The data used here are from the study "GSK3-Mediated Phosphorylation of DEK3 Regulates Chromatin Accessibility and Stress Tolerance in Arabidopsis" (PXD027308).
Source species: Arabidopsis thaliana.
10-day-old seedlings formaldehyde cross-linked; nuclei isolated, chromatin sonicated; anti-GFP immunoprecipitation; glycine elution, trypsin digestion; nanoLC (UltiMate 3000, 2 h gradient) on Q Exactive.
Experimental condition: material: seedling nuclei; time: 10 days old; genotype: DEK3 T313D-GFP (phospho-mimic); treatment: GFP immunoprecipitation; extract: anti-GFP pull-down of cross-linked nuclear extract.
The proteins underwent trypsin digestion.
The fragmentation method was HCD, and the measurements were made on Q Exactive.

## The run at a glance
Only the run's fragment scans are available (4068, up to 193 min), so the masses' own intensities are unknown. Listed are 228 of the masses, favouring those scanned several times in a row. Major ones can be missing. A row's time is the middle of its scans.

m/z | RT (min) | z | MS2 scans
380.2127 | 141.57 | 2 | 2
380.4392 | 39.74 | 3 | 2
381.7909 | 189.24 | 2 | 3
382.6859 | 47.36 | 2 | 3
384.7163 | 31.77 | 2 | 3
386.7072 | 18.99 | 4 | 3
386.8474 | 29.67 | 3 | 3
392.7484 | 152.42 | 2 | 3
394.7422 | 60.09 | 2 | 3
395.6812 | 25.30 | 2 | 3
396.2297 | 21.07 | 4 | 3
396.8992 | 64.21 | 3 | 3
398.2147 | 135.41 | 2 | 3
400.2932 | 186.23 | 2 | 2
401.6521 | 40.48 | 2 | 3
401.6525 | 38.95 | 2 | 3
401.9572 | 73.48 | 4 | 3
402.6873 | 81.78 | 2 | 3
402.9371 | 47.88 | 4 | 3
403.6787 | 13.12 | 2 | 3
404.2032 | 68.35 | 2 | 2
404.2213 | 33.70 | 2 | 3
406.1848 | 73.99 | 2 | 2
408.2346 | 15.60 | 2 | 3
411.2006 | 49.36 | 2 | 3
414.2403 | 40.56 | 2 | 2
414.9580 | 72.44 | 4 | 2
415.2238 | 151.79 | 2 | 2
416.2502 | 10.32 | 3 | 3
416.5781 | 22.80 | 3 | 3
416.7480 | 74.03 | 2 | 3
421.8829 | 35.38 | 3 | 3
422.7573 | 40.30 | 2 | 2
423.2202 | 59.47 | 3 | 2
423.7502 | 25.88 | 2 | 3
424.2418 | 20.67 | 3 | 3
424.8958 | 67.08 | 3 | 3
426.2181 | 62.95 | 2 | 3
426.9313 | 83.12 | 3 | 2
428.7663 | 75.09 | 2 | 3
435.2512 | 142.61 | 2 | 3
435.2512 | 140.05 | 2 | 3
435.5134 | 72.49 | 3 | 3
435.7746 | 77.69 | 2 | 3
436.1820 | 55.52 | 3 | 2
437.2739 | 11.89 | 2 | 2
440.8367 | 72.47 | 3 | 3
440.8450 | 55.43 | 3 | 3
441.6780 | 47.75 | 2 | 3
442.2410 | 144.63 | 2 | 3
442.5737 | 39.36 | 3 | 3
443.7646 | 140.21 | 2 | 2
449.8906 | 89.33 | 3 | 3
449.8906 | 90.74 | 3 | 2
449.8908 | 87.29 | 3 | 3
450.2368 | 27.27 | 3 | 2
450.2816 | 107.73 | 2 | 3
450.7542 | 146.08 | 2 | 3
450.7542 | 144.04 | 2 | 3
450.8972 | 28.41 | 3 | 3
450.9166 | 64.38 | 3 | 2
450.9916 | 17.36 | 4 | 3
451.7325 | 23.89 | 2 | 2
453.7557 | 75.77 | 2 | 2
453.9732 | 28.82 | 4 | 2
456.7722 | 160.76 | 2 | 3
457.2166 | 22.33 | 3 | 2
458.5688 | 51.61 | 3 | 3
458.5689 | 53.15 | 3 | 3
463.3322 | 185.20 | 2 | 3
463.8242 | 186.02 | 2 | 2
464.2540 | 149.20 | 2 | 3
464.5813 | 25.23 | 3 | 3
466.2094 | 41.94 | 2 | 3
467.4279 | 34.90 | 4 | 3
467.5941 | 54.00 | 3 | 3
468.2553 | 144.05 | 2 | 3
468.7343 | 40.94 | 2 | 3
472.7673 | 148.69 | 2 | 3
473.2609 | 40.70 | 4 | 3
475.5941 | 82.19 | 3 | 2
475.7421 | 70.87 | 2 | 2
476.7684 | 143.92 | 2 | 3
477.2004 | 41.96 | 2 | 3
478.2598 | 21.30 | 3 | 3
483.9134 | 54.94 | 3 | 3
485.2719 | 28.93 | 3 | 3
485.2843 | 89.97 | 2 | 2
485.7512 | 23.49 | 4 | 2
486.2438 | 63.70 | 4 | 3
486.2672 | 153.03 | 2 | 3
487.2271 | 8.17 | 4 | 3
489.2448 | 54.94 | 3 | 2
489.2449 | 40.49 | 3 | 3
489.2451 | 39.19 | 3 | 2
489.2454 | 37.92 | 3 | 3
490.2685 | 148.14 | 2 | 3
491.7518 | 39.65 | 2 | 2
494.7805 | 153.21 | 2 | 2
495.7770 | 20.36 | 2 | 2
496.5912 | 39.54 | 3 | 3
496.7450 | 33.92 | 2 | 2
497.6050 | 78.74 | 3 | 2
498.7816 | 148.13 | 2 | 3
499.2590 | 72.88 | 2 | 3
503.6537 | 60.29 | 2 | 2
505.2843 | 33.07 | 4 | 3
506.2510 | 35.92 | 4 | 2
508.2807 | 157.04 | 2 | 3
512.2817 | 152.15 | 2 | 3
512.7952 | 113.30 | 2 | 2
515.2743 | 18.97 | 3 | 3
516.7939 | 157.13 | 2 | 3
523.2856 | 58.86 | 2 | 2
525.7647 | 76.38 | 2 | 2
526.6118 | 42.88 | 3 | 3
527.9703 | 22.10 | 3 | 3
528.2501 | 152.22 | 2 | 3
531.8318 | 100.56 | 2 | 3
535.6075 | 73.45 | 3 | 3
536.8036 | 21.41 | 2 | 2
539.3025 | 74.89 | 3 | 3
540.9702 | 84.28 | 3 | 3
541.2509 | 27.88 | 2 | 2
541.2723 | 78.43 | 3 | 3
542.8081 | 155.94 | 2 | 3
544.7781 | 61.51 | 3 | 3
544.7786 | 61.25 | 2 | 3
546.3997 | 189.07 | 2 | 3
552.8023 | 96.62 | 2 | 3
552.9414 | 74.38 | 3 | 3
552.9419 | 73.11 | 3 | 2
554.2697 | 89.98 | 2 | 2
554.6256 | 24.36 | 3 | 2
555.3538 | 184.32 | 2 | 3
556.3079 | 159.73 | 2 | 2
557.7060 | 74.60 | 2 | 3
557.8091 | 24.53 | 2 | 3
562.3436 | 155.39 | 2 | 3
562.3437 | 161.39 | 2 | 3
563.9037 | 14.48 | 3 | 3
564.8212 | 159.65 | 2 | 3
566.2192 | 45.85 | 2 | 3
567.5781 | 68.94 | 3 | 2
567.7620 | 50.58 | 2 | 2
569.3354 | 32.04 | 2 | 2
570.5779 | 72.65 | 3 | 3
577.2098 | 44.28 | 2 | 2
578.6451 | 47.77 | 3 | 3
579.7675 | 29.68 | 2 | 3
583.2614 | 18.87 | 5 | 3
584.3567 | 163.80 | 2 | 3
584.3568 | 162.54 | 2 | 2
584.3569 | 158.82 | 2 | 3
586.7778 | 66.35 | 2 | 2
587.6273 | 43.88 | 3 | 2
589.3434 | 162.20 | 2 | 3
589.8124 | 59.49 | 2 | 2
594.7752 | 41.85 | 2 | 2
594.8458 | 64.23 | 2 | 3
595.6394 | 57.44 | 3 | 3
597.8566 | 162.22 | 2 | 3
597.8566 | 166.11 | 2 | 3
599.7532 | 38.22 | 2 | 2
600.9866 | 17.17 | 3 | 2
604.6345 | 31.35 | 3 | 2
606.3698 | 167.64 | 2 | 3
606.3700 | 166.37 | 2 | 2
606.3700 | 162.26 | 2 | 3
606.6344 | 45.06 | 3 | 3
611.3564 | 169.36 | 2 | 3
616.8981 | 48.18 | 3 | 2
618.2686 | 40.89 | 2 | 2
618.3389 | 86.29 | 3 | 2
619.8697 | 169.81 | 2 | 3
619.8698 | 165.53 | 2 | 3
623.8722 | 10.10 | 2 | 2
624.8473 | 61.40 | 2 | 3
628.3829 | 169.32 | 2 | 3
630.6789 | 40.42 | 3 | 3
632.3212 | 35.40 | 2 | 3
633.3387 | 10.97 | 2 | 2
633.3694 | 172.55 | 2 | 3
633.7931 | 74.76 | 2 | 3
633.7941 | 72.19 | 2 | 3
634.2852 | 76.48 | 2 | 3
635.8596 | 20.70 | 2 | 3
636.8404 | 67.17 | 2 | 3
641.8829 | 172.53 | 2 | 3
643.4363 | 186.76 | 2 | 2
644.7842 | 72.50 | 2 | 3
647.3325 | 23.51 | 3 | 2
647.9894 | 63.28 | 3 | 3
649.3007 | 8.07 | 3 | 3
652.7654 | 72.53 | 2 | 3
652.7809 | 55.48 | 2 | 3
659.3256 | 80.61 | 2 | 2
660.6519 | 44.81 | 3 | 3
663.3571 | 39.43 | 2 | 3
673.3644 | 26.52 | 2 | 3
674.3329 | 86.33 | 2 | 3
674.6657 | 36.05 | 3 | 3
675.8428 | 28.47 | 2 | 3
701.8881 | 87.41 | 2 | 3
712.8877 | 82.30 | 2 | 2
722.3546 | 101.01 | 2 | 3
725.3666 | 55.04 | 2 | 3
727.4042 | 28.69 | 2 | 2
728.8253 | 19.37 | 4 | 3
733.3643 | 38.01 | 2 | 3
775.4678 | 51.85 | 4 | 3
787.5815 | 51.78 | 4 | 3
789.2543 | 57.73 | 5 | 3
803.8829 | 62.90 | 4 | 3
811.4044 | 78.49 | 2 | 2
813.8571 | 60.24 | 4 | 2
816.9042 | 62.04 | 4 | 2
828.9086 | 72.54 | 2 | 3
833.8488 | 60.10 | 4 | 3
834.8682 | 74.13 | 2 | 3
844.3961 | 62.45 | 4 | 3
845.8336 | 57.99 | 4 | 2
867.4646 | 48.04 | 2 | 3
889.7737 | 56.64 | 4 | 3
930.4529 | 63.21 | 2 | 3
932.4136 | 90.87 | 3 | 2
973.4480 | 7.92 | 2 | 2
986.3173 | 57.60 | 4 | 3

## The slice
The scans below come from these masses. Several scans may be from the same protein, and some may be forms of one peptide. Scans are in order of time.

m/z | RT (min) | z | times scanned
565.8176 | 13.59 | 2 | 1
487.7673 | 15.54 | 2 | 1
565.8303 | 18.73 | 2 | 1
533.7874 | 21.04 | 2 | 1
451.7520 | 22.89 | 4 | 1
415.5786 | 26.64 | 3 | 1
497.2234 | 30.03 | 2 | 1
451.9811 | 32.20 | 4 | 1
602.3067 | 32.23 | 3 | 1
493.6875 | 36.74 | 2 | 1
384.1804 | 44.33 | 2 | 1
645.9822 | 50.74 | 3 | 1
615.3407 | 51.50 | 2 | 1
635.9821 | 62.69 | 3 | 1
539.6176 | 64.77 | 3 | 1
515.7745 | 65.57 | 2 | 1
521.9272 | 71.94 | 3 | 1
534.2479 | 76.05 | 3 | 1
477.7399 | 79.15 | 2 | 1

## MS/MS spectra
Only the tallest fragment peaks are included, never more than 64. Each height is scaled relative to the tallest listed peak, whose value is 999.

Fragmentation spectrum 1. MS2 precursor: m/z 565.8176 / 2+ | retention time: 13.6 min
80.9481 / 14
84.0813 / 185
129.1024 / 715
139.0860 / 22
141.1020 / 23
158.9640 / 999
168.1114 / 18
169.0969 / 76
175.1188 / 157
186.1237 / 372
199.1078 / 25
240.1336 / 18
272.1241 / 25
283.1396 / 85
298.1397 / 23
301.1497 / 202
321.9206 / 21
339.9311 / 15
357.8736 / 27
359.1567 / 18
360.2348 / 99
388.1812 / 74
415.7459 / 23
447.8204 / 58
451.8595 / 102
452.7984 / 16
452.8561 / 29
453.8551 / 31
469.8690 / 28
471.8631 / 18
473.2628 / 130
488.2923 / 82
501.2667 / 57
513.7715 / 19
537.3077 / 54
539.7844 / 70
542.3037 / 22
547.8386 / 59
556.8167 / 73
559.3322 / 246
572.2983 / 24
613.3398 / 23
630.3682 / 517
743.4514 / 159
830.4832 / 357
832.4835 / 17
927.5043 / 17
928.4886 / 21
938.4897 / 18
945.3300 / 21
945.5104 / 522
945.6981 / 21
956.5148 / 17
Fragment annotation:
y1 175.12
y3 360.23
y4 488.29
y5 559.33
y6 630.37
y7 743.45
y8 830.48
y8^2+ 415.75
y9 945.51
y9^2+ 473.26
y10^2+ 537.31
b2 186.12
b3 301.15
b4 388.18
b5 501.27
b6 572.30
b10 956.51
y5-17 542.30
y6-17 613.34
y9-18 927.50
y9-17 928.49
b2-18 168.11
b2-17 169.10
b3-18 283.14
precursor-18^2+ 556.82
Imm-K-17 84.08
Best hit: GKDSLAAQGKR, 0.99
From: Large ribosomal subunit protein eL42z/eL42y (RPL36AA, O23290)

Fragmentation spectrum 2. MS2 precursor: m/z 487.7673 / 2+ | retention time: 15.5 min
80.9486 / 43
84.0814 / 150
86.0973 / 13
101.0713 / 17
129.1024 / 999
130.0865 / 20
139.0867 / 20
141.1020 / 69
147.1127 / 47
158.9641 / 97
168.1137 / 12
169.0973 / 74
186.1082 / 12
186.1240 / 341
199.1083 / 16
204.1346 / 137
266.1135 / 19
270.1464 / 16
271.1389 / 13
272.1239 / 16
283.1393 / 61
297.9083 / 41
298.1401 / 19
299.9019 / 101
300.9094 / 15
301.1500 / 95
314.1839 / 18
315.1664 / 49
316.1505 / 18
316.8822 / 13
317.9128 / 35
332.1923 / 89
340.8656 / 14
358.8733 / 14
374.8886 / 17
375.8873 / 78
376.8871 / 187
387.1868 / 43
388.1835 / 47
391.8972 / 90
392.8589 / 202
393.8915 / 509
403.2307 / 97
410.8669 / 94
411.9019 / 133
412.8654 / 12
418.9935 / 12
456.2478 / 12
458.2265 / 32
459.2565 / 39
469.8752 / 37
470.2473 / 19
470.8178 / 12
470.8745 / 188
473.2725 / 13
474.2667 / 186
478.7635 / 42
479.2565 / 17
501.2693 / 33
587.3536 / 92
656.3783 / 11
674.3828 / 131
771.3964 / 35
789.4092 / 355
Compared with scan 1, this peptide measures about 156.10 Da lighter. Shared peaks include scan 1's b2, b3, b4 and b5. Moved by the same mass: scan 1's y3 to 204.13 (y2 here), y4 to 332.19 (y3 here), y5 to 403.23 (y4 here), y6 to 474.27 (y5 here), y7 to 587.35 (y6 here).
Fragment annotation:
y1 147.11
y2 204.13
y3 332.19
y4 403.23
y5 474.27
y6 587.35
y7 674.38
y8 789.41
y9^2+ 459.26
b2 186.12
b3 301.15
b4 388.18
b5 501.27
b8 771.40
y1-18 129.10
y1-17 130.09
y3-18 314.18
y3-17 315.17
y7-18 656.38
b2-18 168.11
b2-17 169.10
b3-18 283.14
a5 473.27
precursor-18^2+ 478.76
precursor-17^2+ 479.26
internal AAQ 271.14
internal DSL-18 298.14
internal DSL 316.15
internal DSLA 387.19
Imm-K-17 84.08
Imm-L/I 86.10
Imm-Q 101.07
Best hit: GKDSLAAQGK, 0.99
From: Large ribosomal subunit protein eL42z/eL42y (RPL36AA, O23290)

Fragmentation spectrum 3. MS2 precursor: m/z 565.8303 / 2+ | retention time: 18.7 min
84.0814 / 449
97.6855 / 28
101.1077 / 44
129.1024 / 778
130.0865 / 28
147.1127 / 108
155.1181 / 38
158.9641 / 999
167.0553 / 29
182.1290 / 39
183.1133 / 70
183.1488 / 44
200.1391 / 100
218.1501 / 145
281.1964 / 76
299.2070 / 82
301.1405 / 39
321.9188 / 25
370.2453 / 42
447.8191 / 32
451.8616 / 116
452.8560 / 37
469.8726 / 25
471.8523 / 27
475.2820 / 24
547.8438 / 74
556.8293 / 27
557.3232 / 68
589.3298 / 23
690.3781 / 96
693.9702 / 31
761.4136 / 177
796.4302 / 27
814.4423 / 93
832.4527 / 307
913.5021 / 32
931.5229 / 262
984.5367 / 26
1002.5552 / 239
Fragment annotation:
y1 147.11
y2 218.15
y5 475.28
y6 589.33
y7 690.38
y8 761.41
y9 832.45
y10 931.52
y11 1002.56
b2 200.14
b3 299.21
b4 370.25
b9 814.44
b10 913.50
b11 984.54
y1-18 129.10
y1-17 130.09
b2-18 182.13
b2-17 183.11
b3-18 281.20
b9-18 796.43
a1 101.11
precursor-18^2+ 556.83
Imm-K-17 84.08
Best hit: KAVAATNGTVAK, 0.99
From: Nucleolin 1 (NUCL1, Q9FVQ1)

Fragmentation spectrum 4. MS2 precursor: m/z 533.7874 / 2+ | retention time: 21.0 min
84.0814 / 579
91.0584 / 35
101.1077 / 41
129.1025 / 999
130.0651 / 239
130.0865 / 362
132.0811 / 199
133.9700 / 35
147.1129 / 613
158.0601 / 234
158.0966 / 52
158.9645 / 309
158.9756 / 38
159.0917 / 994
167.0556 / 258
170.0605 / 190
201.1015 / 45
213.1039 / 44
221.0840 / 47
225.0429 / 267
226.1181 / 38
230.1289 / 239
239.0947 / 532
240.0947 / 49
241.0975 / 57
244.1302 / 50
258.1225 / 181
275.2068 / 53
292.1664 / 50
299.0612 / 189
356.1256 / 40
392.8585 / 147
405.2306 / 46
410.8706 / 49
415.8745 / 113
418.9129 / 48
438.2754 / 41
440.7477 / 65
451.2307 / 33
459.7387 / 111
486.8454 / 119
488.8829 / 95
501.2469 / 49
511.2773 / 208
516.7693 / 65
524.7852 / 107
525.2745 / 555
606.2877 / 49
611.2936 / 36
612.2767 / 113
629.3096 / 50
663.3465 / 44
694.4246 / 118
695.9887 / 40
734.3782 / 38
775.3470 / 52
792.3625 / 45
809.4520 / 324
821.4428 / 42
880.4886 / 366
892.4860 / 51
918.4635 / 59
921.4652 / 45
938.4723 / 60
Fragment annotation:
y1 147.11
y2 275.21
y3 438.28
y5 694.42
y6 809.45
y6^2+ 405.23
y7 880.49
y7^2+ 440.75
b2 258.12
b4 501.25
b5 629.31
b6 792.36
y1-18 129.10
y1-17 130.09
b5-18 611.29
b5-17 612.28
b6-17 775.35
a2 230.13
precursor-18^2+ 524.79
precursor-17^2+ 525.27
internal DK 244.13
internal YK 292.17
Imm-K-17 84.08
Imm-K 101.11
Imm-W 159.09
Best hit: WADKQYKK, 0.99
From: Small ribosomal subunit protein uS12y (RPS23B, P49201)

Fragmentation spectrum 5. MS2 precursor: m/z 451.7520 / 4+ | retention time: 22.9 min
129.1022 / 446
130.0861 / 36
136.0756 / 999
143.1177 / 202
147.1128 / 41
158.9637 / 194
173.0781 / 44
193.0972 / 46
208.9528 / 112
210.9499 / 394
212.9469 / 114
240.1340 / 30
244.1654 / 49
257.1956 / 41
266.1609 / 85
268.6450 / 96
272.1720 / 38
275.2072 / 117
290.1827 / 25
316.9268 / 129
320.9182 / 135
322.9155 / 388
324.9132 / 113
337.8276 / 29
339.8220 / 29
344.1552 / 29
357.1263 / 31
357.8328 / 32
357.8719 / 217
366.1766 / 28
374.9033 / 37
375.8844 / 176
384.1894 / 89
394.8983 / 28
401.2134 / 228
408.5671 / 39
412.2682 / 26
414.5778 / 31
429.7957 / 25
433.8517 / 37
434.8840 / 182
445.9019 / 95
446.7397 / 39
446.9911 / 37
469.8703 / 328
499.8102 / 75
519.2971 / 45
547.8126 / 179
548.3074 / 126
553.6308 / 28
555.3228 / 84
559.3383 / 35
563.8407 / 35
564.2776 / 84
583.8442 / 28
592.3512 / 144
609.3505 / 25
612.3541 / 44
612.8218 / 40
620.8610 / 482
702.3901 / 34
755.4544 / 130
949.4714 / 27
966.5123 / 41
Fragment annotation:
y1 147.11
y2 275.21
y3 412.27
y4 559.34
y6 755.45
y8^2+ 499.81
y9^2+ 563.84
y10^2+ 592.35
y11^2+ 620.86
y12^2+ 702.39
b4 401.21
b5 564.28
y1-18 129.10
y1-17 130.09
y2-18 257.20
y9-17^2+ 555.32
y11-17^2+ 612.35
b2-17 240.13
b4-17 384.19
internal GGQT 344.16
internal PVFHK 609.35
Imm-Y 136.08
Best hit: KQSGYGGQTK[Methyl]PVFHKK, 0.85
From: Large ribosomal subunit protein eL42z/eL42y (RPL36AA, O23290)

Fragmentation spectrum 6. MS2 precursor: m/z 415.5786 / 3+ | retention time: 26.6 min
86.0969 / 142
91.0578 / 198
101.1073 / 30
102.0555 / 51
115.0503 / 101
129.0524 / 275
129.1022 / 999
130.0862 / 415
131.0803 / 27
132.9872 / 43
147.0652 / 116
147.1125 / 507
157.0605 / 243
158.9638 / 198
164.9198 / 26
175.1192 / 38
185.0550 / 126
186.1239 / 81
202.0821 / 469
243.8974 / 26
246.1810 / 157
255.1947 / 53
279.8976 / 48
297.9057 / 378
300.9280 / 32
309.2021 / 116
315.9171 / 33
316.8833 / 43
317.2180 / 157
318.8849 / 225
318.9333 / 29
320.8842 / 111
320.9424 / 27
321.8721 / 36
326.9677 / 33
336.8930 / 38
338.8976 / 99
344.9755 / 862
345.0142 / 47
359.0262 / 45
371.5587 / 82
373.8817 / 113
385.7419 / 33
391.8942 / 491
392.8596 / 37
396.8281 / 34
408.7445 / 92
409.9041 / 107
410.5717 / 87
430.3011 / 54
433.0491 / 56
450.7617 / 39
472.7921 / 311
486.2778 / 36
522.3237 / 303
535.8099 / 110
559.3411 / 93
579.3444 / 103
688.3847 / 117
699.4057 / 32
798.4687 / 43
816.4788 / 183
Fragment annotation:
y1 147.11
y2 246.18
y3 317.22
y4 430.30
y5 559.34
y6 688.38
y7 816.48
y7^2+ 408.74
y8^2+ 472.79
y9^2+ 522.32
y10^2+ 579.34
b2 202.08
y1-18 129.10
y1-17 130.09
y7-18 798.47
b2-17 185.06
precursor-17^3+ 409.90
Imm-L/I 86.10
Imm-K 101.11
Imm-E 102.06
Best hit: SNVKKEELAVK, 0.99
From: DEK domain-containing chromatin-associated protein 2 (DEK2, Q84JB7)

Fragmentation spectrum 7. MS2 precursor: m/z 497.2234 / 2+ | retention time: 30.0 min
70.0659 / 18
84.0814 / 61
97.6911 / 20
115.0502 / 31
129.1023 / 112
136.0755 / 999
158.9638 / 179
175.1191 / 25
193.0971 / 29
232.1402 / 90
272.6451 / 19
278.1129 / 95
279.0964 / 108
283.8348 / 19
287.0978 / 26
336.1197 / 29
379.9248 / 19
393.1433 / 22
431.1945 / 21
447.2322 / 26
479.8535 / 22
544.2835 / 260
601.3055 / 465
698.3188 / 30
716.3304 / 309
Fragment annotation:
y1 175.12
y2 232.14
y4 447.23
y5 544.28
y5^2+ 272.65
y6 601.31
y7 716.33
b2 115.05
b3 278.11
b4 393.14
y7-18 698.32
y8-18^2+ 431.19
internal YD 279.10
internal GYD 336.12
Imm-P 70.07
Imm-Y 136.08
Best hit: GGYDGPSQGR, 0.99
From: DNA/RNA-binding protein Alba-like domain-containing protein (AN1_LOCUS6637, A0A654EPD5)

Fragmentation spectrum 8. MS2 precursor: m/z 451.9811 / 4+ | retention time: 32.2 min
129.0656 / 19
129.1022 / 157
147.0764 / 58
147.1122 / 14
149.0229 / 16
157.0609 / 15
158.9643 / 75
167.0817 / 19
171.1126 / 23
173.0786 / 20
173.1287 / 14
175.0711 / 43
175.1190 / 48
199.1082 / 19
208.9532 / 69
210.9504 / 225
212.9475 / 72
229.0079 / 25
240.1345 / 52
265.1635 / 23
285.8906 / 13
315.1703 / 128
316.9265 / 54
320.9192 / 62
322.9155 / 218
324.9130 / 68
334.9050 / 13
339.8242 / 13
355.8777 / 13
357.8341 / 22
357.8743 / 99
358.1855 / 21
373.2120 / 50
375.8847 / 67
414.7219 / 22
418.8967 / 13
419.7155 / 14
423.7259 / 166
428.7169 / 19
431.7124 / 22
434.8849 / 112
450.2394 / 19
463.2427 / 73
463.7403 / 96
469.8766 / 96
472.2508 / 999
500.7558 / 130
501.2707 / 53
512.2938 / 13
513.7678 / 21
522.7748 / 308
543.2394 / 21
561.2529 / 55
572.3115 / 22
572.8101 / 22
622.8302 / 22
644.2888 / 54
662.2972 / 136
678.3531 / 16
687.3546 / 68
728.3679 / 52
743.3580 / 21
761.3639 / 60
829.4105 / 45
Fragment annotation:
y1 175.12
y4^2+ 265.16
y7^2+ 423.73
y8^2+ 472.25
y8^3+ 315.17
y9^2+ 522.77
y10^2+ 572.31
y11^2+ 622.83
y12^2+ 687.35
y13^3+ 501.27
b2 175.07
b5 561.25
b6 662.30
b7 761.36
b8^2+ 431.71
y4-17 512.29
y6-17 728.37
y7-17 829.41
y7-18^2+ 414.72
y8-18^2+ 463.24
y8-17^2+ 463.74
y9-18^2+ 513.77
y12-18^2+ 678.35
b2-18 157.06
b5-18 543.24
b6-18 644.29
b7-18 743.36
a2 147.08
internal TP-28 171.11
internal TP 199.11
y10^2+ M+1 572.81
Best hit: SSEKETVTPTSERPTR, 0.99
From: DEK domain-containing chromatin-associated protein 2 (DEK2, Q84JB7)

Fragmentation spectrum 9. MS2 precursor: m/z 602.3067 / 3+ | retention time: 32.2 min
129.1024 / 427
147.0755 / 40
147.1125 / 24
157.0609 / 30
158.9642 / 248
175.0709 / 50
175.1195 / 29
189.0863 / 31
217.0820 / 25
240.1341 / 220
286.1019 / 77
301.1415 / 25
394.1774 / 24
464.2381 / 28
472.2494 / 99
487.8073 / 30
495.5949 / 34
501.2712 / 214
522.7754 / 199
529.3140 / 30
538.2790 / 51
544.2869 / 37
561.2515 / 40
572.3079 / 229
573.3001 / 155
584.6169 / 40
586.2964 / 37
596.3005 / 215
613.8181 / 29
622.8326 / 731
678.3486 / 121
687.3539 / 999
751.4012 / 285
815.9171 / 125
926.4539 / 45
Same neutral mass as scan 8, in a different charge state and at about the same time. The peaks in common include scan 8's b5, y1, y8^2+, y9^2+, y10^2+, y11^2+, y12^2+ and y13^3+.
Fragment annotation:
y1 175.12
y8^2+ 472.25
y9^2+ 522.78
y10^2+ 572.31
y11^2+ 622.83
y12^2+ 687.35
y13^2+ 751.40
y13^3+ 501.27
y14^2+ 815.92
y14^3+ 544.29
b2 175.07
b5 561.25
y12-18^2+ 678.35
b2-18 157.06
b3-18 286.10
a2 147.08
precursor-18^3+ 596.30
internal TS 189.09
internal SE 217.08
Best hit: SSEKETVTPTSERPTR, 0.99
From: DEK domain-containing chromatin-associated protein 2 (DEK2, Q84JB7)

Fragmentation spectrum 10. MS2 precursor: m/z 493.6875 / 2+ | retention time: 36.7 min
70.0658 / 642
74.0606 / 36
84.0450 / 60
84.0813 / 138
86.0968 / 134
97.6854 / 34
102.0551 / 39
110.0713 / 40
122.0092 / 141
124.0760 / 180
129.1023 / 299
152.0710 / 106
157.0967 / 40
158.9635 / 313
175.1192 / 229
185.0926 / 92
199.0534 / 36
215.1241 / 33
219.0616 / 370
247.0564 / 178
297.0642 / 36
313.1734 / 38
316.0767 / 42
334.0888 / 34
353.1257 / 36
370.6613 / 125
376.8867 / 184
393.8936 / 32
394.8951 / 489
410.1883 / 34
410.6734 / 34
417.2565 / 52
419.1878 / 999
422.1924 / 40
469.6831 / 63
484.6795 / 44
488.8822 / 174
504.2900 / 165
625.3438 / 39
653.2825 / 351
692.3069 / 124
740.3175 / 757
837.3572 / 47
Fragment annotation:
y1 175.12
y3 417.26
y4 504.29
y5 653.28
y6 740.32
y6^2+ 370.66
y7^2+ 419.19
b2 247.06
b3 334.09
y7-17^2+ 410.67
b3-18 316.08
a1 122.01
a2 219.06
precursor-18^2+ 484.68
internal PS-28 157.10
internal PS 185.09
Imm-P 70.07
Imm-K-17 84.08
Best hit: C[+45.9877]PSC[+45.9877]SNKR, 0.90
From: PHD finger protein ALFIN-LIKE 4 (AL4, O81488) (or a close relative)

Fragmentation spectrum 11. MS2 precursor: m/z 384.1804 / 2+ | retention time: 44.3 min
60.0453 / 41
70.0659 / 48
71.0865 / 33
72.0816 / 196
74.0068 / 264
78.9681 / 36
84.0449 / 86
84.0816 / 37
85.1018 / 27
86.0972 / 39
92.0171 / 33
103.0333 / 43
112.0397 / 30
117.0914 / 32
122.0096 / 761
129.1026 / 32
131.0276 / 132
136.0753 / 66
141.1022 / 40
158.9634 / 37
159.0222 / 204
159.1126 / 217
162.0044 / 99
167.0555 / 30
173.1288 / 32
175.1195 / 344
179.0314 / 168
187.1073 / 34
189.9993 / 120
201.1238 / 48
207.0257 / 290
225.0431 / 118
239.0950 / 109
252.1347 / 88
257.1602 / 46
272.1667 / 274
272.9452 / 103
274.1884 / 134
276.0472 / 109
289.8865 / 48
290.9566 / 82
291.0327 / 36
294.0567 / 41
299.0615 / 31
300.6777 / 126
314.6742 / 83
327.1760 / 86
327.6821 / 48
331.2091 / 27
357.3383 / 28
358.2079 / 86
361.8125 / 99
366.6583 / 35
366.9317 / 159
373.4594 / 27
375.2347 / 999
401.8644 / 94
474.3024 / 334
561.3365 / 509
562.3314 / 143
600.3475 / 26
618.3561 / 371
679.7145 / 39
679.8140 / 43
Fragment annotation:
y1 175.12
y2 274.19
y3 375.23
y4 474.30
y5 561.34
y6 618.36
b2 207.03
b3 294.06
y2-17 257.16
y3-17 358.21
y5-18^2+ 272.17
y6-18 600.35
y6-18^2+ 300.68
b3-18 276.05
a1 122.01
a2 179.03
internal SV-28 159.11
internal VT-28 173.13
internal SV 187.11
internal VT 201.12
Imm-S 60.05
Imm-V 72.08
Best hit: C[+45.9877]GSVTVR, 0.90
From: Small ribosomal subunit protein uS5x (RPS2C, P49688) (or a close relative)

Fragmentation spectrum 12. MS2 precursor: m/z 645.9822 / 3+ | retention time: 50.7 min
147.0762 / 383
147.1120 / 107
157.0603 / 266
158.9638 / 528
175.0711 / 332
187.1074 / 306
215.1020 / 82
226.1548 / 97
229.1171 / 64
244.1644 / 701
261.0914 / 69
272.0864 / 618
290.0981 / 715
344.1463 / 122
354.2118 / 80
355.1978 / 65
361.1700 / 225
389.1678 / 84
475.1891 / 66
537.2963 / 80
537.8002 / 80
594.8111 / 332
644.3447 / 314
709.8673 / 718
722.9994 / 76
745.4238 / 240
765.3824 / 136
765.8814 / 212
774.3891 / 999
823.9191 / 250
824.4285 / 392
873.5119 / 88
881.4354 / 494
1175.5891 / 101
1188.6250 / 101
Fragment annotation:
y1 147.11
y2 244.16
y7 745.42
y8 873.51
y10^2+ 537.30
y11 1188.63
y11^2+ 594.81
y12^2+ 644.34
y13^2+ 709.87
y14^2+ 774.39
y15^2+ 823.92
y16^2+ 881.44
b2 175.07
b3 290.10
b4 389.17
y2-18 226.15
y3-18 354.21
y3-17 355.20
y14-18^2+ 765.38
y14-17^2+ 765.88
b2-18 157.06
b3-18 272.09
a2 147.08
a4 361.17
internal DV-28 187.11
internal DV 215.10
internal VE 229.12
internal EM 261.09
internal DVE 344.15
y10^2+ M+1 537.80
Best hit: SSDVEMVDAEKSSAKQPK, 0.99
From: Nucleolin 1 (NUCL1, Q9FVQ1)

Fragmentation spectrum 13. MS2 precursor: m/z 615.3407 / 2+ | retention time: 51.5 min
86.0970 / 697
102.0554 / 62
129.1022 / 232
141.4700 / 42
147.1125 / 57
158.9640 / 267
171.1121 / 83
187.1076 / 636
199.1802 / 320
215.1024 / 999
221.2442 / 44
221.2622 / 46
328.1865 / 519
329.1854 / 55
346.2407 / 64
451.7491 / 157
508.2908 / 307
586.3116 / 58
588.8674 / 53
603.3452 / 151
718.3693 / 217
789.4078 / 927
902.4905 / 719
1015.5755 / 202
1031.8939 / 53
Fragment annotation:
y1 147.11
y3 346.24
y5 603.35
y6 718.37
y7 789.41
y8 902.49
y8^2+ 451.75
y9 1015.58
y9^2+ 508.29
b2 215.10
b3 328.19
y1-18 129.10
y5-17 586.31
a2 187.11
Imm-L/I 86.10
Imm-E 102.06
Best hit: DVIIADQEKAK, 0.99
From: DEK domain-containing chromatin-associated protein 2 (DEK2, Q84JB7)

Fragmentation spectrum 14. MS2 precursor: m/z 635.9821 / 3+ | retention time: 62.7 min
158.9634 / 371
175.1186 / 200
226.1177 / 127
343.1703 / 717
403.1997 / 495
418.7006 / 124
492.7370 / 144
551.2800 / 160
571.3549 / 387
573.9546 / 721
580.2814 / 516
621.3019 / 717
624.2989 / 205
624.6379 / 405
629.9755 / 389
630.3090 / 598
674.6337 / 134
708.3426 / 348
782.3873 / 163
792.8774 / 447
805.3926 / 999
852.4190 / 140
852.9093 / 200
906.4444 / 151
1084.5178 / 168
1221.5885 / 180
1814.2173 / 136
Fragment annotation:
y1 175.12
y5 580.28
y6 708.34
y7 805.39
y7^2+ 403.20
y8 906.44
y11 1221.59
y15^3+ 573.95
b3 343.17
b7 782.39
b15^2+ 792.88
b8-17^2+ 418.70
b10-17 1084.52
precursor-18^3+ 629.98
precursor-17^3+ 630.31
internal PQ 226.12
Best hit: GERGERPAFTPQSGNFR, 0.99
From: Nucleolin 1 (NUCL1, Q9FVQ1)

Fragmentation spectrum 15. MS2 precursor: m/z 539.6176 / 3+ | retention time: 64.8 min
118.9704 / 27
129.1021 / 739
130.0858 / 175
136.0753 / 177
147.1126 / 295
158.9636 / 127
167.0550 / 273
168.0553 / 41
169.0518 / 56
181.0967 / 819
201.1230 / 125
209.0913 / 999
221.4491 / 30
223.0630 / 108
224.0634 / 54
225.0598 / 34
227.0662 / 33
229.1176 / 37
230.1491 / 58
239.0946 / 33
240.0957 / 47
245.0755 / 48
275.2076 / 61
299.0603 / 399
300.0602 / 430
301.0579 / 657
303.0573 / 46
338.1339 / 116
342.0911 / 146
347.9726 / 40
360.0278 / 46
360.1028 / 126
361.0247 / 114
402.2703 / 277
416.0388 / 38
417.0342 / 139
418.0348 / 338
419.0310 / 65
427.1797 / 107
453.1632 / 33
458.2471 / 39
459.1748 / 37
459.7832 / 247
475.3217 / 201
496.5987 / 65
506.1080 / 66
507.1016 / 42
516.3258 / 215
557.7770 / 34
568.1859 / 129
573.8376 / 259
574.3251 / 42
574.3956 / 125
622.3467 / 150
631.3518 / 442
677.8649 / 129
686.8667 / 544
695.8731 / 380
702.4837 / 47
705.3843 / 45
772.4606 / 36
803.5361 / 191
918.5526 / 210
Fragment annotation:
y1 147.11
y2 275.21
y4 475.32
y5 574.40
y6 702.48
y7 803.54
y7^2+ 402.27
y8 918.55
y8^2+ 459.78
y9^2+ 516.33
y10^2+ 573.84
y11^2+ 631.35
y12^2+ 695.87
y13^3+ 496.60
y1-18 129.10
y1-17 130.09
y11-18^2+ 622.35
y12-18^2+ 686.87
b2-18 209.09
b3-18 338.13
b4-18 453.16
b5-18 568.19
internal SL 201.12
internal ED-18 227.07
internal DI 229.12
internal TK 230.15
internal ED 245.08
internal EDD-18 342.09
internal EDD 360.10
Best hit: EPEDDIDTKVSLKK, 0.99
From: Nucleolin 1 (NUCL1, Q9FVQ1)

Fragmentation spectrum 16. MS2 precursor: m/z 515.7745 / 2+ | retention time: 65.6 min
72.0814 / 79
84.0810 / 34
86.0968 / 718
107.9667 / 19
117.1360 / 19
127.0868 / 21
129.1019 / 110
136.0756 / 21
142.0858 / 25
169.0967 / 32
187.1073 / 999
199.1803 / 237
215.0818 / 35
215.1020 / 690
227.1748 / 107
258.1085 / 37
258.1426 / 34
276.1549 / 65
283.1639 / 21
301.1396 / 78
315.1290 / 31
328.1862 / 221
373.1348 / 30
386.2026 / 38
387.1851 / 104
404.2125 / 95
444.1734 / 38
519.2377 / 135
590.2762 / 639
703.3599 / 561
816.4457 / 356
Compared with scan 13, the neutral mass is about 199.13 Da lighter. The peaks in common include that scan's b2 and b3. Moved by the same mass: scan 13's y5 to 404.21 (y3 here), y6 to 519.24 (y4 here), y7 to 590.28 (y5 here), y8 to 703.36 (y6 here), y9 to 816.45 (y7 here).
Fragment annotation:
y2 276.15
y3 404.21
y4 519.24
y5 590.28
y6 703.36
y7 816.45
b2 215.10
b3 328.19
y1-18 129.10
y2-18 258.14
y3-18 386.20
y3-17 387.19
a2 187.11
internal II-28 199.18
internal II 227.17
internal QE 258.11
internal ADQ 315.13
internal DQE 373.13
internal ADQE 444.17
Imm-V 72.08
Imm-K-17 84.08
Imm-L/I 86.10
Best hit: DVIIADQEK, 0.99
From: DEK domain-containing chromatin-associated protein 2 (DEK2, Q84JB7)

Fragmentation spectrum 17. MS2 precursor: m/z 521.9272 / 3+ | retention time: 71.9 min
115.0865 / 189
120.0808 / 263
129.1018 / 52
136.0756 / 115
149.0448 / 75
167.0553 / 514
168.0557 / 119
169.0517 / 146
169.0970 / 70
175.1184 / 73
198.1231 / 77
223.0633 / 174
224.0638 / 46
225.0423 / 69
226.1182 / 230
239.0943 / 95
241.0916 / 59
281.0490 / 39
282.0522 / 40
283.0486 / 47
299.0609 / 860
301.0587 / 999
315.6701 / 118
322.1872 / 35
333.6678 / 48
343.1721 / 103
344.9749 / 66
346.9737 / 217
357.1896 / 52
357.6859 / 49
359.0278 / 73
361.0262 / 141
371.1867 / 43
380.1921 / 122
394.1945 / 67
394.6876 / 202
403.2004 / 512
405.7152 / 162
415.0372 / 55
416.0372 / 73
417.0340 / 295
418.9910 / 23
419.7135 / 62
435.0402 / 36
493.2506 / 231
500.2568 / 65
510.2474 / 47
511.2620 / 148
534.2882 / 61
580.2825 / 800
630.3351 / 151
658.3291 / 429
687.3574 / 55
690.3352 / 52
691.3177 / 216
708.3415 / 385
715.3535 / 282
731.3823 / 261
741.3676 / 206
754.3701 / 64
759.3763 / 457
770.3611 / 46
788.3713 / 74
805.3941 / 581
Relative to scan 14, this peptide measures about 342.16 Da lighter. The peaks in common include scan 14's b3, y1, y5, y6, y7 and y7^2+.
Fragment annotation:
y1 175.12
y2 322.19
y4 493.25
y5 580.28
y6 708.34
y7 805.39
y7^2+ 403.20
b3 343.17
b5 511.26
b6 658.33
b7 759.38
b7^2+ 380.19
y6-18 690.34
y6-17 691.32
y7-17 788.37
y7-18^2+ 394.19
y7-17^2+ 394.69
b7-18 741.37
b7-18^2+ 371.19
b8-18^2+ 419.71
a6 630.34
a7 731.38
internal PA 169.10
internal PQ-28 198.12
internal PQ 226.12
Imm-F 120.08
Best hit: GERPAFTPQSGNFR, 0.99
From: Nucleolin 1 (NUCL1, Q9FVQ1)

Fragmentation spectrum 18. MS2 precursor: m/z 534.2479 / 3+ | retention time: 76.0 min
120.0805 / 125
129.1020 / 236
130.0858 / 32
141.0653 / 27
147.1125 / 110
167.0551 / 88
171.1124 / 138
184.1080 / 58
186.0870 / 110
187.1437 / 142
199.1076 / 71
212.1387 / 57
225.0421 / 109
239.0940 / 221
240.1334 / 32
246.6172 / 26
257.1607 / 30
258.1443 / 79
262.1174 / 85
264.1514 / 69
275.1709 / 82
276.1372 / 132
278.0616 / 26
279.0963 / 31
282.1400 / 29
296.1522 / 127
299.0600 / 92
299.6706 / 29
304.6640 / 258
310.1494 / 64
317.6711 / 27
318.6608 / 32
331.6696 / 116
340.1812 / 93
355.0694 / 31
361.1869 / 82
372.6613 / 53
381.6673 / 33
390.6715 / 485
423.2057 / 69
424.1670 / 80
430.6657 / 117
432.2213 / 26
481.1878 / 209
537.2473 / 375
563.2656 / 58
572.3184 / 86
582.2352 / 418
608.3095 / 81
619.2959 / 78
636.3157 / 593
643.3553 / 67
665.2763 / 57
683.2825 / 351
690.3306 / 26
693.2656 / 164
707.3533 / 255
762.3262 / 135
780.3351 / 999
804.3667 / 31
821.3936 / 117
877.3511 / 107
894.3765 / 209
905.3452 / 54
Fragment annotation:
y1 147.11
y2 275.17
y3 424.17
y4 481.19
y5 582.24
y6 683.28
y7 780.34
y7^2+ 390.67
y8 894.38
b2 276.14
b3 423.21
b4 537.25
b5 636.32
b5^2+ 318.66
b6 707.35
b7 821.39
y1-18 129.10
y1-17 130.09
y2-18 257.16
y2-17 258.14
y6-18 665.28
y7-18 762.33
y7-18^2+ 381.67
y8-17 877.35
b2-64 212.14
b5-64 572.32
b5-17^2+ 310.15
b6-64 643.36
b6-17 690.33
b7-17 804.37
internal VA 171.11
internal AN 186.09
internal PT 199.11
internal FN 262.12
internal C[+45.9877]Q 278.06
internal FNV 361.19
internal FNVA 432.22
Imm-F 120.08
Best hit: M[+15.9949]KFNVANPTTGC[+45.9877]QK, 0.90
From: Small ribosomal subunit protein eS6y (RPS6B, P51430) (or a close relative)

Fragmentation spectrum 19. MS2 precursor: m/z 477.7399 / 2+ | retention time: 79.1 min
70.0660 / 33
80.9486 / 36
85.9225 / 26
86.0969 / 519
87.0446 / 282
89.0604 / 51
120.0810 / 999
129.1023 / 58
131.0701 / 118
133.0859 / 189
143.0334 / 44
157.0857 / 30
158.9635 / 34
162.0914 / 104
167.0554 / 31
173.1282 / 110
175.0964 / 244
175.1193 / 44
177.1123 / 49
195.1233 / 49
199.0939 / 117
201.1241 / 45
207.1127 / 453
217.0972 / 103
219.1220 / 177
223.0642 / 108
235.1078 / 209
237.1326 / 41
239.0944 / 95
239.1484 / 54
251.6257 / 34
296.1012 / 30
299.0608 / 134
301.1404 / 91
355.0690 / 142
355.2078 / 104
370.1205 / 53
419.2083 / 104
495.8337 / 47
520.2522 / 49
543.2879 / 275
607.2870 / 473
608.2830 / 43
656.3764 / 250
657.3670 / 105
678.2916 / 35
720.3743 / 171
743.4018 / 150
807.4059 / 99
Fragment annotation:
y1 175.12
y3 419.21
y4 520.25
y5 607.29
y6 720.37
y7 807.41
b2 235.11
y3-64 355.21
y4-18^2+ 251.63
y5-64 543.29
y6-64 656.38
y7-64 743.40
b2-18 217.10
a2 207.11
internal SL-28 173.13
internal SL 201.12
Imm-P 70.07
Imm-L/I 86.10
Imm-F 120.08
Best hit: FSLSTPM[Oxidation]R, 0.99
From: DEK domain-containing chromatin-associated protein 2 (DEK2, Q84JB7)

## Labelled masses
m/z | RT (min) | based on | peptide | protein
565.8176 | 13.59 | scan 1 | GKDSLAAQGKR | RPL36AA
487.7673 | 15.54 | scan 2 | GKDSLAAQGK | RPL36AA
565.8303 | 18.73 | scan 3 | KAVAATNGTVAK | NUCL1
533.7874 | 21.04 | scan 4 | WADKQYKK | RPS23B
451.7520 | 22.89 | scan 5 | KQSGYGGQTK[Methyl]PVFHKK | RPL36AA
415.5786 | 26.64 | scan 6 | SNVKKEELAVK | DEK2
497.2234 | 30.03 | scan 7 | GGYDGPSQGR | DNA/RNA-binding protein Alba-like domain-containing protein (A0A654EPD5)
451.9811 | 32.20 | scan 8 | SSEKETVTPTSERPTR | DEK2
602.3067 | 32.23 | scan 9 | SSEKETVTPTSERPTR | DEK2
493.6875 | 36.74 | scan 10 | C[+45.9877]PSC[+45.9877]SNKR | AL4 (or a close relative)
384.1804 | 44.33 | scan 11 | C[+45.9877]GSVTVR | RPS2C (or a close relative)
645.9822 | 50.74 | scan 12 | SSDVEMVDAEKSSAKQPK | NUCL1
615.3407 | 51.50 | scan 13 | DVIIADQEKAK | DEK2
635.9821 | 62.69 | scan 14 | GERGERPAFTPQSGNFR | NUCL1
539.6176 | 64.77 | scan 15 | EPEDDIDTKVSLKK | NUCL1
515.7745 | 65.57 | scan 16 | DVIIADQEK | DEK2
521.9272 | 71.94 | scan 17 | GERPAFTPQSGNFR | NUCL1
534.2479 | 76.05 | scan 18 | M[+15.9949]KFNVANPTTGC[+45.9877]QK | RPS6B (or a close relative)
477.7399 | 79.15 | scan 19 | FSLSTPM[Oxidation]R | DEK2

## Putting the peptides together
- Scans 1, 2 and 5: 3 peptides of Large ribosomal subunit protein eL42z/eL42y (RPL36AA, O23290). These scans cover residues 31-41 and 46-61 of its 105 residues.
- Scans 3, 12, 14, 15 and 17: 5 peptides of Nucleolin 1 (NUCL1, Q9FVQ1). These scans cover residues 26-39, 106-117, 269-286 and 376-392 of its 557 residues.
- Scans 6, 8, 9, 13, 16 and 19: 5 peptides of DEK domain-containing chromatin-associated protein 2 (DEK2, Q84JB7). These scans cover residues 88-103, 111-118, 221-231 and 244-254 of its 530 residues.